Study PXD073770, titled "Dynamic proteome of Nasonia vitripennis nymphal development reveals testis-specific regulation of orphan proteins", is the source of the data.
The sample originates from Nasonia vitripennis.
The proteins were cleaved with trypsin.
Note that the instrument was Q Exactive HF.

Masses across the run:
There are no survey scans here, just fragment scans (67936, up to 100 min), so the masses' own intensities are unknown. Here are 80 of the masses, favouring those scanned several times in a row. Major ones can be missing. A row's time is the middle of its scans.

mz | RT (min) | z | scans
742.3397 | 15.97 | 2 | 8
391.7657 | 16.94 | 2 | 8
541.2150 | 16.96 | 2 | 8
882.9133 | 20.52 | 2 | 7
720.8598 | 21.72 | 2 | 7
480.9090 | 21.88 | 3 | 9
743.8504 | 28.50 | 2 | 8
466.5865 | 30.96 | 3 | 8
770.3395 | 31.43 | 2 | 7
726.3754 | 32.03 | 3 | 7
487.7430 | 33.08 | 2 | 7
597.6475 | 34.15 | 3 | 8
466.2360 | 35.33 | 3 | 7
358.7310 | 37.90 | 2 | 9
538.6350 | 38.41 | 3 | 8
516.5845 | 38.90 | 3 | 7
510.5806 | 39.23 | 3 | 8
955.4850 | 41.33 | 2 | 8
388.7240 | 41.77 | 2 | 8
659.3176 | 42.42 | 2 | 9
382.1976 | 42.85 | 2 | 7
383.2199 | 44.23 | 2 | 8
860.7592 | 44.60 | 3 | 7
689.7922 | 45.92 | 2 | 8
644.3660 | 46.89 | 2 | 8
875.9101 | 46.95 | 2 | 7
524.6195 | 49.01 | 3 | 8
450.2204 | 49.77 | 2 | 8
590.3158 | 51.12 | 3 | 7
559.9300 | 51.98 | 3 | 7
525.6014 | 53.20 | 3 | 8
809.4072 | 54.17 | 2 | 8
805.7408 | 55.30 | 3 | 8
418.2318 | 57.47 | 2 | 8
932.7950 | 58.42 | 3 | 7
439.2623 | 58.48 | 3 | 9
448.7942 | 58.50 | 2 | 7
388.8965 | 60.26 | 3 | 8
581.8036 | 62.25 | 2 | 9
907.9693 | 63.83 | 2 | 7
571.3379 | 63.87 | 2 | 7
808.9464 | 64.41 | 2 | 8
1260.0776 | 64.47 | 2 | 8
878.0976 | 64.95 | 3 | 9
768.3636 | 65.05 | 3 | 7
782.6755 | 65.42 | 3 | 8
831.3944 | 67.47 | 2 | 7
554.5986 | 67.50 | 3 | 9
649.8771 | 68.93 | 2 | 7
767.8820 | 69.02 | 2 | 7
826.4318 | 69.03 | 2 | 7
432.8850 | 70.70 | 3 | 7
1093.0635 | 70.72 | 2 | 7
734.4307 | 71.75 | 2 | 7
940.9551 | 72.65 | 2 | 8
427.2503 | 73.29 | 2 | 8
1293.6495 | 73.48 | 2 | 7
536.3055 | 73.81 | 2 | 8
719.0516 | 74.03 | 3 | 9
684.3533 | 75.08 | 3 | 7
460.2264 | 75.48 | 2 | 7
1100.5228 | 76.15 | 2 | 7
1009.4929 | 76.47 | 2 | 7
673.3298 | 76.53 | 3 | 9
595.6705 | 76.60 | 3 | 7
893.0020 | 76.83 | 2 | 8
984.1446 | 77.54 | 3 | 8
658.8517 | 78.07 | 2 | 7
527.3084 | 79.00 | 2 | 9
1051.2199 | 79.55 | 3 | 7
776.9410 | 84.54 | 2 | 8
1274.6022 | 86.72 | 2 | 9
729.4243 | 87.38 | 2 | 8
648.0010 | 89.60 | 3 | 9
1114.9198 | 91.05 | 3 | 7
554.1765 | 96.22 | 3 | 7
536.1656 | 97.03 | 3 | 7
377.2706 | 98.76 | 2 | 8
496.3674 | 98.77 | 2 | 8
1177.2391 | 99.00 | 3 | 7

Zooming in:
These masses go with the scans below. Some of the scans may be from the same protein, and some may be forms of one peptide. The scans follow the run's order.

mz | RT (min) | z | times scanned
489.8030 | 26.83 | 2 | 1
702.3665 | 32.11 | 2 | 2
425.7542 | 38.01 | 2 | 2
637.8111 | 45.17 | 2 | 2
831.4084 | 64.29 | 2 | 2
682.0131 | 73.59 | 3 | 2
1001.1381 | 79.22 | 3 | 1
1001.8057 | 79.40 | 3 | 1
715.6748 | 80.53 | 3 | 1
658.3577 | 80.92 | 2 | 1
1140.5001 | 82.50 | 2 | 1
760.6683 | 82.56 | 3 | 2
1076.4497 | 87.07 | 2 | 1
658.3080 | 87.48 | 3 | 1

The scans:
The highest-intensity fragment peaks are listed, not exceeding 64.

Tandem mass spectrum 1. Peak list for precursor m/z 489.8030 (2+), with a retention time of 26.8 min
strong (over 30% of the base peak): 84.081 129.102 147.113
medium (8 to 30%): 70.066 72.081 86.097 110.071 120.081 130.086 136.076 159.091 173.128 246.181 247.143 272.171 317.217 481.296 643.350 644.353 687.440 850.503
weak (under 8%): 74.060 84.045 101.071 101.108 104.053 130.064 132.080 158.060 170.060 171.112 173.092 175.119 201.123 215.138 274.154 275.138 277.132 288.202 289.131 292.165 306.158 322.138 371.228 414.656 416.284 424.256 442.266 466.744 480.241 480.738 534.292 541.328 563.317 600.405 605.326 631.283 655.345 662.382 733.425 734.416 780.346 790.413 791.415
Peak labels:
m/z 129.102: y1-H2O
m/z 84.081: K-NH3 immonium
m/z 147.113: y1
m/z 687.440: y7
m/z 86.097: L/I immonium
m/z 72.081: V immonium
m/z 130.086: y1-NH3
m/z 850.503: y8
m/z 136.076: Y immonium
m/z 317.217: y3
m/z 246.181: y2
m/z 733.425: b7
m/z 371.228: int(SALV)
m/z 101.108: a1
m/z 292.165: b2
m/z 275.138: b2-NH3
m/z 662.382: b6
m/z 416.284: y4
m/z 274.154: b2-H2O
m/z 563.317: b5
m/z 600.405: y6
m/z 322.138: int(YSA)
Peptide: KYSALVAVK (0.99)
From: chitinase (100117528, A0A7M7H4J2)

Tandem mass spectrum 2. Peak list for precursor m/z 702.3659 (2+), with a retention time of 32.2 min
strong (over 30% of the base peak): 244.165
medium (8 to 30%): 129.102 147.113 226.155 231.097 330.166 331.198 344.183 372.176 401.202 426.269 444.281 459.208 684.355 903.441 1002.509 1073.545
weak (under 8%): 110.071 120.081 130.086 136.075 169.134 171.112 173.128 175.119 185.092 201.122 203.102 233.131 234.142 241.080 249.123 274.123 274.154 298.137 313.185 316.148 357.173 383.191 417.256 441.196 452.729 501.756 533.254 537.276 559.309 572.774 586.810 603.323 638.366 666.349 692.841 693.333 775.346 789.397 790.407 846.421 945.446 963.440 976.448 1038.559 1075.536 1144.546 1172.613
Peak labels:
m/z 903.441: y9
m/z 231.097: b2
m/z 401.202: b4
m/z 129.102: y1-H2O
m/z 330.166: b3
m/z 1002.509: y10
m/z 147.113: y1
m/z 1073.545: y11
m/z 586.810: y12++
m/z 203.102: a2
m/z 846.421: y8
m/z 603.323: y6
m/z 1172.613: y12
m/z 417.256: y4
m/z 537.276: y11++
m/z 130.086: y1-NH3
m/z 383.191: b4-H2O
m/z 790.407: y7 iso1
m/z 501.756: y10++
m/z 789.397: y7
Peptide: TEVAVGGWGEGGRK isolated at M+1 (0.90)
From: chitinase (100117528, A0A7M7H4J2)

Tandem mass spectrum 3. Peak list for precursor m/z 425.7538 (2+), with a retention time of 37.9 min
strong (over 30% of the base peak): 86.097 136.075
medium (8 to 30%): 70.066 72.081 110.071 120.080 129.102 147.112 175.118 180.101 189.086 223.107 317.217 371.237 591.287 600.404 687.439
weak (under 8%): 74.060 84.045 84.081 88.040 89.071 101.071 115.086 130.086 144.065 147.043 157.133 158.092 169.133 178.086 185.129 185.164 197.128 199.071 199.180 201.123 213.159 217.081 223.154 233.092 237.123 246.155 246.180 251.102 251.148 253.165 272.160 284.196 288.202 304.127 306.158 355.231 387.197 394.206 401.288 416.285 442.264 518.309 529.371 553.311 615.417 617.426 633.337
Compared with scan 1, the neutral mass is about 128.10 Da lighter. Recurring here: scan 1's y1, y2, y3, y4, y6 and y7.
Peak labels:
m/z 136.075: Y immonium
m/z 86.097: L/I immonium
m/z 223.107: a2
m/z 600.404: y6
m/z 147.112: y1
m/z 129.102: y1-H2O
m/z 687.439: y7
m/z 72.081: V immonium
m/z 317.217: y3
m/z 416.285: y4
m/z 84.081: K-NH3 immonium
m/z 246.180: y2
m/z 251.102: b2
m/z 355.231: int(ALVA)
m/z 233.092: b2-H2O
m/z 185.164: int(LV-CO)
m/z 529.371: y5
m/z 130.086: y1-NH3
m/z 284.196: int(ALV)
m/z 304.127: b3-H2O
m/z 213.159: int(LV)
m/z 157.133: int(AL-CO)
m/z 185.129: int(AL)
m/z 272.160: int(SAL)
Peptide: YSALVAVK (0.99)
From: chitinase (100117528, A0A7M7H4J2)

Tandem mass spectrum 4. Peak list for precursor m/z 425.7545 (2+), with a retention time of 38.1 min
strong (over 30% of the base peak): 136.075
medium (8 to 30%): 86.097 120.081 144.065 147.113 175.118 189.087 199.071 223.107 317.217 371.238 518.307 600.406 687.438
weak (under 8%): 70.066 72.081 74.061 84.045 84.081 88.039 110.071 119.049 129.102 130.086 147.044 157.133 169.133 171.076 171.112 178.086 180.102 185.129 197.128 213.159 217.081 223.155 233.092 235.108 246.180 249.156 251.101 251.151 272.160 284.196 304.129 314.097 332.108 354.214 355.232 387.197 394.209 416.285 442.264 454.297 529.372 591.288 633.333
The same precursor as scan 3 and at about the same time. Recurring here: scan 3's b2, y1, y2, y3, y4, y5, y6 and y7.
Peak labels:
m/z 136.075: Y immonium
m/z 223.107: a2
m/z 86.097: L/I immonium
m/z 600.406: y6
m/z 687.438: y7
m/z 317.217: y3
m/z 147.113: y1
m/z 416.285: y4
m/z 129.102: y1-H2O
m/z 355.232: int(ALVA)
m/z 251.101: b2
m/z 246.180: y2
m/z 284.196: int(ALV)
m/z 529.372: y5
m/z 233.092: b2-H2O
m/z 72.081: V immonium
m/z 304.129: b3-H2O
m/z 272.160: int(SAL)
m/z 130.086: y1-NH3
m/z 84.081: K-NH3 immonium
m/z 185.129: int(AL)
m/z 213.159: int(LV)
m/z 157.133: int(AL-CO)
m/z 171.112: int(VA)
Peptide: YSALVAVK (0.99)
From: chitinase (100117528, A0A7M7H4J2)
Likely interfering peptide: DTDFPVR (2+, m/z 425.21): y1 175.118, b2 217.081, b3 332.108, y3 371.238, y4 518.307, y5 633.333

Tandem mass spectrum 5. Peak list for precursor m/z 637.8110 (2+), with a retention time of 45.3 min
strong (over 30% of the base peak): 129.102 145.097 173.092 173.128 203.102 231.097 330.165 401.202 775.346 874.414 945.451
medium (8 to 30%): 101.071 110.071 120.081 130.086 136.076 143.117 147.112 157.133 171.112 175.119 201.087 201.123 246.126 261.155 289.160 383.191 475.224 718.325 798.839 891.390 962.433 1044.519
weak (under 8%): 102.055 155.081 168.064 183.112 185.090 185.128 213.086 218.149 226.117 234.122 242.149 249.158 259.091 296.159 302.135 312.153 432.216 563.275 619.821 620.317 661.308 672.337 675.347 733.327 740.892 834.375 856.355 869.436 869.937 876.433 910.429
Peak labels:
m/z 775.346: y8
m/z 231.097: b2
m/z 945.451: y10
m/z 330.165: b3
m/z 874.414: y9
m/z 401.202: b4
m/z 203.102: a2
m/z 1044.519: y11
m/z 718.325: y7
m/z 475.224: y5
m/z 175.119: y1
m/z 171.112: int(VA)
m/z 383.191: b4-H2O
m/z 289.160: y3
m/z 143.117: int(VA-CO)
m/z 661.308: y6
m/z 102.055: E immonium
m/z 213.086: b2-H2O
m/z 312.153: b3-H2O
Peptide: TEVAVGGWGEGGR (0.99)
From: chitinase (100117528, A0A7M7H4J2)

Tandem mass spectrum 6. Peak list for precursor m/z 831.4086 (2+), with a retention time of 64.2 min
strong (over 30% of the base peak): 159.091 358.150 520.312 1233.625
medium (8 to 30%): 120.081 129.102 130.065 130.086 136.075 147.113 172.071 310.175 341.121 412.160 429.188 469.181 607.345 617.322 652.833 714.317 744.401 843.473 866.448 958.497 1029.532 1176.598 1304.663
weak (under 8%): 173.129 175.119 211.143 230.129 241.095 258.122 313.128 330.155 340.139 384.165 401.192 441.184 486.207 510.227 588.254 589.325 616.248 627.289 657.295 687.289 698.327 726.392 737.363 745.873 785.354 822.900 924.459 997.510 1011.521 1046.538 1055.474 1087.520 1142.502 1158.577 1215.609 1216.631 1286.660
Peak labels:
m/z 159.091: W immonium
m/z 1233.625: y11
m/z 358.150: b3
m/z 520.312: y4
m/z 1029.532: y9
m/z 1304.663: y12
m/z 607.345: y5
m/z 744.401: y6
m/z 129.102: y1-H2O
m/z 958.497: y8
m/z 843.473: y7
m/z 310.175: y2
m/z 1176.598: y10
m/z 147.113: y1
m/z 136.075: Y immonium
m/z 652.833: y12++
m/z 412.160: b4-NH3
m/z 617.322: y11++
m/z 469.181: b5-NH3
m/z 429.188: b4
m/z 341.121: b3-NH3
m/z 172.071: b2
m/z 130.086: y1-NH3
m/z 120.081: F immonium
m/z 616.248: b6-NH3
m/z 1142.502: b11
m/z 737.363: y13-NH3++
m/z 330.155: a3
m/z 745.873: y13++
m/z 1215.609: y11-H2O
m/z 340.139: b3-H2O
m/z 687.289: b7-NH3
m/z 486.207: b5
m/z 726.392: y6-H2O
m/z 1055.474: b10
m/z 258.122: int(WA)
m/z 822.900: precursor-NH3++
m/z 211.143: int(PL)
m/z 230.129: int(WA-CO)
m/z 1011.521: y9-H2O
m/z 401.192: a4
m/z 1286.660: y12-H2O
Peptide: GNWAGFADVHSPLYK (0.99)
From: chitinase (100117528, A0A7M7H4J2)

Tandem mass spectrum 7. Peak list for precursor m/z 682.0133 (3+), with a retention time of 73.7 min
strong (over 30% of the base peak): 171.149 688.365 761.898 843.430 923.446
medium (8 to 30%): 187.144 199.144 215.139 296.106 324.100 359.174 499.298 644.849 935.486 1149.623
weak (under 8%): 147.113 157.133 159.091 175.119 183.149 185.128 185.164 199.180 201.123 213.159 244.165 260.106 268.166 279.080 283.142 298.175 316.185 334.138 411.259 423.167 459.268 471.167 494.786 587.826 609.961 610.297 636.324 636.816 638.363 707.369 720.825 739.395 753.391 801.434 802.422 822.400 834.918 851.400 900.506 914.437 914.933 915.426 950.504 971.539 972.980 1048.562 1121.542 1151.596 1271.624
Peak labels:
m/z 923.446: y15++
m/z 761.898: y13++
m/z 843.430: y14++
m/z 171.149: a2
m/z 688.365: y12++
m/z 296.106: int(C[+57.0215]Y-CO)
m/z 199.144: b2
m/z 359.174: b3
m/z 499.298: y5
m/z 324.100: int(C[+57.0215]Y)
m/z 644.849: y11++
m/z 175.119: y1
m/z 972.980: y16++
m/z 971.539: y9-NH3
m/z 914.933: y15-NH3++
m/z 587.826: y10++
m/z 801.434: y7-NH3
m/z 494.786: y9++
m/z 900.506: y8-NH3
m/z 471.167: int(C[+57.0215]YF)
m/z 260.106: int(VC[+57.0215])
m/z 753.391: y13-NH3++
m/z 268.166: int(PGI)
m/z 914.437: y15-H2O++
m/z 159.091: W immonium
m/z 459.268: y8++
m/z 834.918: y14-NH3++
m/z 423.167: int(VC[+57.0215]Y)
Peptide: VVC[+57.0215]YFSNWAVYRPGIGR (0.99)
From: chitinase (100117528, A0A7M7H4J2)
Likely interfering peptide: TLTIIDTGIGMTK (2+, m/z 682.38): y1 147.113, b2 215.139, b3 316.185, y8 822.400, y9 935.486, y10 1048.562, y11 1149.623

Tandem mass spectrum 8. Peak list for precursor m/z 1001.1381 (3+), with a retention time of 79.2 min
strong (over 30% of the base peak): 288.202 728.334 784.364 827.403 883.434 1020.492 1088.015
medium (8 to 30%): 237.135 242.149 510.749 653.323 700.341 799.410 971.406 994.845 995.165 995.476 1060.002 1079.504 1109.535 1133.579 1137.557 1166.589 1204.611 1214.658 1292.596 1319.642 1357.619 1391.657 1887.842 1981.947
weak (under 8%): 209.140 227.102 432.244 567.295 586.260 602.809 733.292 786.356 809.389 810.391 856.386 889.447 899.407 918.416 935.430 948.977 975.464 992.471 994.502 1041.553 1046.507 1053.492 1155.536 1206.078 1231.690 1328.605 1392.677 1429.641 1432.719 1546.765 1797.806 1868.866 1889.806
Peak labels:
m/z 288.202: y2
m/z 827.403: b7
m/z 1088.015: y18++
m/z 1020.492: y8
m/z 784.364: y6
m/z 883.434: y7
m/z 728.334: b6
m/z 799.410: a7
m/z 1319.642: y11
m/z 510.749: y8++
m/z 1204.611: y10
m/z 995.476: precursor-NH3+++
m/z 1357.619: b23++
m/z 1133.579: y9
m/z 653.323: y5
m/z 1981.947: b17
m/z 700.341: a6
m/z 242.149: b2
m/z 1060.002: b18++
m/z 1137.557: y19++
m/z 237.135: int(HV)
m/z 1166.589: b10
m/z 1079.504: y18-NH3++
m/z 1109.535: b19++
m/z 1206.078: y20++
m/z 602.809: y10++
m/z 1546.765: y13
m/z 899.407: b15++
m/z 1053.492: b9
m/z 1797.806: b15
m/z 209.140: int(HV-CO)
m/z 1868.866: b16
m/z 1432.719: y12
m/z 918.416: y15++
m/z 809.389: b7-H2O
m/z 567.295: y9++
m/z 227.102: int(PE)
Peptide: LQEGYHVPELC[+57.0215]ENLDAIHVMSYDLR (0.90)
From: chitinase (100117528, A0A7M7H4J2)

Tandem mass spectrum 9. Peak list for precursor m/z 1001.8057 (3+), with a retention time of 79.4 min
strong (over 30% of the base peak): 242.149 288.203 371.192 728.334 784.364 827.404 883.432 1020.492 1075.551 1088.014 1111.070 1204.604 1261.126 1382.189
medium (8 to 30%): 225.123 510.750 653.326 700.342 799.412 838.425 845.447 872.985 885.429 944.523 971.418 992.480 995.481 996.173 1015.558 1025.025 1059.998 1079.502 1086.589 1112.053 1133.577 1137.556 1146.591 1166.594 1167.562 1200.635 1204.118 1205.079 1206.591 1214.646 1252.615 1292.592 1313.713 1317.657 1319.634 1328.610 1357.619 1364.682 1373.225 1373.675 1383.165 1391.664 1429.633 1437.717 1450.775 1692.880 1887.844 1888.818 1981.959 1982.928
Peak labels:
m/z 288.203: y2
m/z 827.404: b7
m/z 1020.492: y8
m/z 1088.014: y18++
m/z 242.149: b2
m/z 784.364: y6
m/z 1204.604: y10
m/z 883.432: y7
m/z 371.192: b3
m/z 728.334: b6
m/z 799.412: a7
m/z 1319.634: y11
m/z 510.750: y8++
m/z 1137.556: y19++
m/z 225.123: b2-NH3
m/z 653.326: y5
m/z 1357.619: b23++
m/z 1133.577: y9
m/z 1059.998: b18++
m/z 700.342: a6
m/z 1166.594: b10
m/z 1079.502: y18-NH3++
Peptide: LQEGYHVPELC[+57.0215]ENLDAIHVMSYDLR isolated at M+2 (0.99)
From: chitinase (100117528, A0A7M7H4J2)

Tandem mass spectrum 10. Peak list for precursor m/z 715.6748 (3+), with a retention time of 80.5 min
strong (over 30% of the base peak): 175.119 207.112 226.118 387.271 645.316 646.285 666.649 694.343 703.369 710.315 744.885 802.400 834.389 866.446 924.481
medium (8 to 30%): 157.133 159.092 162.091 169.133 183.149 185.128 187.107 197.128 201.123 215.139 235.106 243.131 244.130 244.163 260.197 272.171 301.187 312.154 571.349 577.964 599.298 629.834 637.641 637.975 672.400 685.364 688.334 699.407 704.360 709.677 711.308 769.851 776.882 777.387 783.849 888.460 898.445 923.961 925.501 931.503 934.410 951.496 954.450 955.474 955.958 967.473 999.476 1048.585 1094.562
Peak labels:
m/z 802.400: y12-CH4SO++
m/z 694.343: precursor-CH4SO+++
m/z 175.119: y1
m/z 744.885: y11-CH4SO++
m/z 834.389: y12++
m/z 703.369: y10++
m/z 866.446: y13-CH4SO++
m/z 207.112: a2
m/z 666.649: y15+++
m/z 923.961: y14-CH4SO++
m/z 629.834: y9++
m/z 599.298: y13+++
m/z 637.975: y14+++ iso1
m/z 967.473: y15-CH4SO++
m/z 777.387: y11++ iso1
m/z 955.958: y14++
m/z 776.882: y11++
m/z 898.445: y13++
m/z 637.641: y14+++
m/z 931.503: y7-NH3
m/z 709.677: precursor-H2O+++
m/z 685.364: y5-NH3
m/z 235.106: b2
m/z 999.476: y15++
m/z 1094.562: y8-NH3
Peptide: FSDKDM[+15.9949]FFYFVEELRR (0.99)
From: chitinase (100117528, A0A7M7H4J2)

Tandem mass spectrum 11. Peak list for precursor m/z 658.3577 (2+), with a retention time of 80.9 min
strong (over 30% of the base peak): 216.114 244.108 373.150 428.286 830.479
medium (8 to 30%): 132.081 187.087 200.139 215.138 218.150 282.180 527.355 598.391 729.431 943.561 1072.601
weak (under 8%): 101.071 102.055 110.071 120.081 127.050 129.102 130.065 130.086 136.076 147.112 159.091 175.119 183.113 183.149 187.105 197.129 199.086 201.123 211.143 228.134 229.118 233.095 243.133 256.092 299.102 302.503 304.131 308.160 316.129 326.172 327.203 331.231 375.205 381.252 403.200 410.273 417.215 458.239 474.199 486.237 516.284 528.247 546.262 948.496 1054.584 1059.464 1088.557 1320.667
Peak labels:
m/z 428.286: y4
m/z 244.108: b2
m/z 830.479: y8
m/z 216.114: a2
m/z 373.150: b3
m/z 598.391: y6
m/z 729.431: y7
m/z 943.561: y9
m/z 200.139: y2-H2O
m/z 218.150: y2
m/z 527.355: y5
m/z 1072.601: y10
m/z 215.138: int(IT)
m/z 282.180: int(PLA)
m/z 159.091: W immonium
m/z 304.131: int(TMA)
m/z 147.112: y1
m/z 197.129: int(VP)
m/z 129.102: y1-H2O
m/z 211.143: int(PL)
m/z 410.273: y4-H2O
m/z 102.055: E immonium
m/z 183.149: int(PL-CO)
m/z 403.200: int(TMAV)
m/z 201.123: y2-NH3
m/z 316.129: int(WE)
m/z 243.133: int(EI)
m/z 130.086: y1-NH3
m/z 331.231: y3
m/z 417.215: int(ITMA)
m/z 233.095: int(TM)
m/z 486.237: b4
m/z 458.239: a4
Peptide: GWEITMAVPLAK (0.99)
From: chitinase (100117528, A0A7M7H4J2)

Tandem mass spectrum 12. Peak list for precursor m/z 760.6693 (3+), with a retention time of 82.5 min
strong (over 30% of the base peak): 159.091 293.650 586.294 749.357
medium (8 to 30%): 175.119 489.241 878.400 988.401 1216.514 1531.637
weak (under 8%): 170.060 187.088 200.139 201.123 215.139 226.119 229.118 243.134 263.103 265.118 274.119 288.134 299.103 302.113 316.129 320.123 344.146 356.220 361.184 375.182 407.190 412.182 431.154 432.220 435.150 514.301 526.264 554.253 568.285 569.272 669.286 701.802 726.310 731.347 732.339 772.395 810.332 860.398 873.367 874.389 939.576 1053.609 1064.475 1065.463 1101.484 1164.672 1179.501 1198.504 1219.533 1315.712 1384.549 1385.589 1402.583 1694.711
Peak labels:
m/z 586.294: y6
m/z 749.357: y7
m/z 159.091: W immonium
m/z 293.650: y6++
m/z 1216.514: b10
m/z 878.400: y8
m/z 489.241: y5
m/z 988.401: b8
m/z 175.119: y1
m/z 1531.637: b12
m/z 1064.475: y9
m/z 669.286: b5
m/z 1402.583: b11
m/z 1101.484: b9
m/z 316.129: int(WE)
m/z 873.367: b7
m/z 375.182: y7++
m/z 432.220: y4
m/z 226.119: int(PGA)
m/z 302.113: int(DW)
m/z 1179.501: y10
m/z 201.123: int(DL-CO)
m/z 229.118: int(DL)
m/z 361.184: y3
m/z 274.119: int(DW-CO)
m/z 860.398: y8-H2O
m/z 569.272: y6-NH3
m/z 726.310: b6
m/z 1198.504: b10-H2O
m/z 407.190: b3
m/z 320.123: int(FDG)
m/z 568.285: y6-H2O
m/z 732.339: y7-NH3
m/z 431.154: int(DWE)
m/z 344.146: int(DLD)
m/z 263.103: int(DF)
m/z 435.150: int(DFDG)
m/z 526.264: a4
m/z 1694.711: b13
m/z 554.253: b4
m/z 731.347: y7-H2O
m/z 412.182: int(PGAAD)
m/z 288.134: int(WE-CO)
m/z 701.802: b11++
Peptide: KYDFDGFDLDWEYPGAADR (0.99)
From: chitinase (100117528, A0A7M7H4J2)

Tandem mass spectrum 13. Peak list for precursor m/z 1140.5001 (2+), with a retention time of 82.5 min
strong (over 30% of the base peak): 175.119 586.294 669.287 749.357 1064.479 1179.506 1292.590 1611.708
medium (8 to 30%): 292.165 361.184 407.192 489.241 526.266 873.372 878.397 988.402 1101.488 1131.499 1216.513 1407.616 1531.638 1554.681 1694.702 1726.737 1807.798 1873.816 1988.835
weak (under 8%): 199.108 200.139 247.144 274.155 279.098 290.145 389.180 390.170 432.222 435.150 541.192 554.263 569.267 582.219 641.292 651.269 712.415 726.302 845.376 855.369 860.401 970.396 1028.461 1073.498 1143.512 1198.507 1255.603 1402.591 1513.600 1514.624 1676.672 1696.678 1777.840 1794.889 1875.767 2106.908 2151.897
Same neutral mass as scan 12, in a different charge state and at about the same time. Shared peaks include that scan's y3, y4, y5, y6, y7, y8, y9 and y10.
Peak labels:
m/z 586.294: y6
m/z 1064.479: y9
m/z 749.357: y7
m/z 1611.708: y14
m/z 669.287: b5
m/z 1292.590: y11
m/z 1179.506: y10
m/z 175.119: y1
m/z 1407.616: y12
m/z 1216.513: b10
m/z 988.402: b8
m/z 878.397: y8
m/z 1726.737: y15
m/z 407.192: b3
m/z 1988.835: y17
m/z 1694.702: b13
m/z 1873.816: y16
m/z 873.372: b7
m/z 1531.638: b12
m/z 361.184: y3
m/z 1131.499: precursor-H2O++
m/z 526.266: a4
m/z 1101.488: b9
m/z 1554.681: y13
m/z 489.241: y5
m/z 292.165: b2
m/z 554.263: b4
m/z 2151.897: y18
m/z 569.267: y6-NH3
m/z 389.180: b3-H2O
m/z 1402.591: b11
m/z 290.145: y2
m/z 274.155: b2-H2O
m/z 1073.498: a9
m/z 970.396: b8-H2O
m/z 432.222: y4
m/z 279.098: int(YD)
m/z 641.292: a5
m/z 1198.507: b10-H2O
m/z 541.192: int(YDFD)
m/z 390.170: b3-NH3
m/z 1514.624: b12-NH3
m/z 435.150: int(DFDG)
m/z 855.369: b7-H2O
Peptide: KYDFDGFDLDWEYPGAADR (0.99)
From: chitinase (100117528, A0A7M7H4J2)

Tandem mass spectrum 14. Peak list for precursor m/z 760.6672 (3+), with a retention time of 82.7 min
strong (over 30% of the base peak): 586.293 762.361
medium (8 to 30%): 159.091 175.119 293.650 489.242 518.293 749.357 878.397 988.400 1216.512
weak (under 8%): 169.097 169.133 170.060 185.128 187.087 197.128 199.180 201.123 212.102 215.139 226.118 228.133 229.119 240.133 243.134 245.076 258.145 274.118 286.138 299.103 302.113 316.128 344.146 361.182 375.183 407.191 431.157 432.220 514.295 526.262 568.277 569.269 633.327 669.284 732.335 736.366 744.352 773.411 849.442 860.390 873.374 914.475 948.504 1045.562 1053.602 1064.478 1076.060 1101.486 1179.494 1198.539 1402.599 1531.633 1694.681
The same neutral mass as scan 13, at another charge and at about the same time. Recurring here: that scan's y3, y4, y5, y6, y7, y8, y9 and y10.
Peak labels:
m/z 586.293: y6
m/z 749.357: y7
m/z 159.091: W immonium
m/z 1216.512: b10
m/z 293.650: y6++
m/z 878.397: y8
m/z 175.119: y1
m/z 489.242: y5
m/z 988.400: b8
m/z 1531.633: b12
m/z 1064.478: y9
m/z 1402.599: b11
m/z 375.183: y7++
m/z 201.123: int(DL-CO)
m/z 669.284: b5
m/z 1101.486: b9
m/z 569.269: y6-NH3
m/z 873.374: b7
m/z 229.119: int(DL)
m/z 316.128: int(WE)
m/z 1179.494: y10
m/z 226.118: int(PGA)
m/z 732.335: y7-NH3
m/z 302.113: int(DW)
m/z 274.118: int(DW-CO)
m/z 432.220: y4
m/z 361.182: y3
m/z 860.390: y8-H2O
m/z 344.146: int(DLD)
m/z 407.191: b3
m/z 568.277: y6-H2O
m/z 431.157: int(DWE)
Peptide: KYDFDGFDLDWEYPGAADR (0.99)
From: chitinase (100117528, A0A7M7H4J2)

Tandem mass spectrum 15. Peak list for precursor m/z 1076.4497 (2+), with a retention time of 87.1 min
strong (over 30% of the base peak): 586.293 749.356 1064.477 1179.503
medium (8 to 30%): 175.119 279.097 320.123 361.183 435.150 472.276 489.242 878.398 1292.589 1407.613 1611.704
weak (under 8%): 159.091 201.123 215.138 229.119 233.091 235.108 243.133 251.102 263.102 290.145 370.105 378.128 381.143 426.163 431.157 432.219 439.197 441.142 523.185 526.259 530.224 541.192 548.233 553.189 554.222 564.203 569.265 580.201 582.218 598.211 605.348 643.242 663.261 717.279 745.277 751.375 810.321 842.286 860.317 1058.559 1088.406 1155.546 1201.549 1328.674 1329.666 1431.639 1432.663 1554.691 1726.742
Relative to scan 14, this peptide measures about 128.09 Da lighter. Shared peaks include that scan's y3, y4, y5, y6, y7, y8, y9 and y10. Shifted by that mass: scan 14's b3 to 279.097 (b2 here), b5 to 541.192 (b4 here), b7 to 745.277 (b6 here).
Peak labels:
m/z 586.293: y6
m/z 749.356: y7
m/z 1064.477: y9
m/z 1179.503: y10
m/z 1407.613: y12
m/z 878.398: y8
m/z 1292.589: y11
m/z 175.119: y1
m/z 279.097: b2
m/z 1611.704: y14
m/z 320.123: int(FDG)
m/z 435.150: int(DFDG)
m/z 489.242: y5
m/z 361.183: y3
m/z 1726.742: y15
m/z 263.102: int(DF)
m/z 1554.691: y13
m/z 251.102: a2
m/z 541.192: b4
m/z 598.211: b5
m/z 569.265: y6-NH3
m/z 290.145: y2
m/z 580.201: b5-H2O
m/z 235.108: int(DF-CO)
m/z 378.128: int(DFD)
m/z 745.277: b6
m/z 426.163: b3
m/z 432.219: y4
m/z 159.091: W immonium
m/z 229.119: int(DL)
m/z 201.123: int(DL-CO)
m/z 523.185: b4-H2O
m/z 530.224: int(DLDW)
m/z 431.157: int(DWE)
Peptide: YDFDGFDLDWEYPGAADR (0.99)
From: chitinase (100117528, A0A7M7H4J2)

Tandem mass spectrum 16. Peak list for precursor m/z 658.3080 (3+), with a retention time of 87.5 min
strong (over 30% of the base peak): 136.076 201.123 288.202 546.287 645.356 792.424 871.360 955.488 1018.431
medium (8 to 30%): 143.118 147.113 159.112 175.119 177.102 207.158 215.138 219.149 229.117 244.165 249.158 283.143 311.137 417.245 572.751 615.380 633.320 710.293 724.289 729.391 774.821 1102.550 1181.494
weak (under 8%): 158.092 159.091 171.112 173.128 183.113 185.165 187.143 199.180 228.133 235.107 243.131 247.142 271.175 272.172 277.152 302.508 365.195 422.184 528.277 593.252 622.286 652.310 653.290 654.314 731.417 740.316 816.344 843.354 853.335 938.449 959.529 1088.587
Peak labels:
m/z 136.076: Y immonium
m/z 645.356: y5
m/z 792.424: y6
m/z 546.287: y4
m/z 955.488: y7
m/z 871.360: b7
m/z 1018.431: b8
m/z 288.202: y2
m/z 201.123: int(VE-CO)
m/z 175.119: y1
m/z 417.245: y3
m/z 283.143: int(FY-CO)
m/z 1181.494: b9
m/z 219.149: int(FV-CO)
m/z 311.137: int(FY)
m/z 229.117: int(VE)
m/z 724.289: b6
m/z 215.138: int(EL-CO)
m/z 1102.550: y8
m/z 271.175: y2-NH3
m/z 158.092: y1-NH3
m/z 652.310: precursor-H2O+++
m/z 593.252: b5
m/z 528.277: y4-H2O
m/z 247.142: int(FV)
m/z 235.107: b2
m/z 843.354: b13++
m/z 243.131: int(EL)
Peptide: FSDKDMFFYFVEELR (0.99)
From: chitinase (100117528, A0A7M7H4J2)

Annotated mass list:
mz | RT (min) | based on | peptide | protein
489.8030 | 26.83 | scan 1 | KYSALVAVK | chitinase (A0A7M7H4J2)
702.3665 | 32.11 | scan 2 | TEVAVGGWGEGGRK isolated at M+1 | chitinase (A0A7M7H4J2)
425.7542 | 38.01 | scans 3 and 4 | YSALVAVK | chitinase (A0A7M7H4J2)
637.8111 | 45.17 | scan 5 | TEVAVGGWGEGGR | chitinase (A0A7M7H4J2)
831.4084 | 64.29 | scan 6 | GNWAGFADVHSPLYK | chitinase (A0A7M7H4J2)
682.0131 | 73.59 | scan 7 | VVC[+57.0215]YFSNWAVYRPGIGR | chitinase (A0A7M7H4J2)
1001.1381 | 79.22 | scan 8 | LQEGYHVPELC[+57.0215]ENLDAIHVMSYDLR | chitinase (A0A7M7H4J2)
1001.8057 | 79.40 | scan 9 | LQEGYHVPELC[+57.0215]ENLDAIHVMSYDLR isolated at M+2 | chitinase (A0A7M7H4J2)
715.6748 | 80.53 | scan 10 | FSDKDM[+15.9949]FFYFVEELRR | chitinase (A0A7M7H4J2)
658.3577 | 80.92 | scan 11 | GWEITMAVPLAK | chitinase (A0A7M7H4J2)
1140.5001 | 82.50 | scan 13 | KYDFDGFDLDWEYPGAADR | chitinase (A0A7M7H4J2)
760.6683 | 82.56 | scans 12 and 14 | KYDFDGFDLDWEYPGAADR | chitinase (A0A7M7H4J2)
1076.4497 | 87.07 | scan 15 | YDFDGFDLDWEYPGAADR | chitinase (A0A7M7H4J2)
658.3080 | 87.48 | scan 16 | FSDKDMFFYFVEELR | chitinase (A0A7M7H4J2)

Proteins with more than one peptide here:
- Scans 1, 2, 3, 4, 5, 6, 7, 8, 9, 10, 11, 12, 13, 14, 15 and 16: 12 peptides of chitinase (100117528, A0A7M7H4J2). These scans cover residues 31-47, 104-125, 141-159, 163-178, 186-197 and 200-239 of its 538 residues.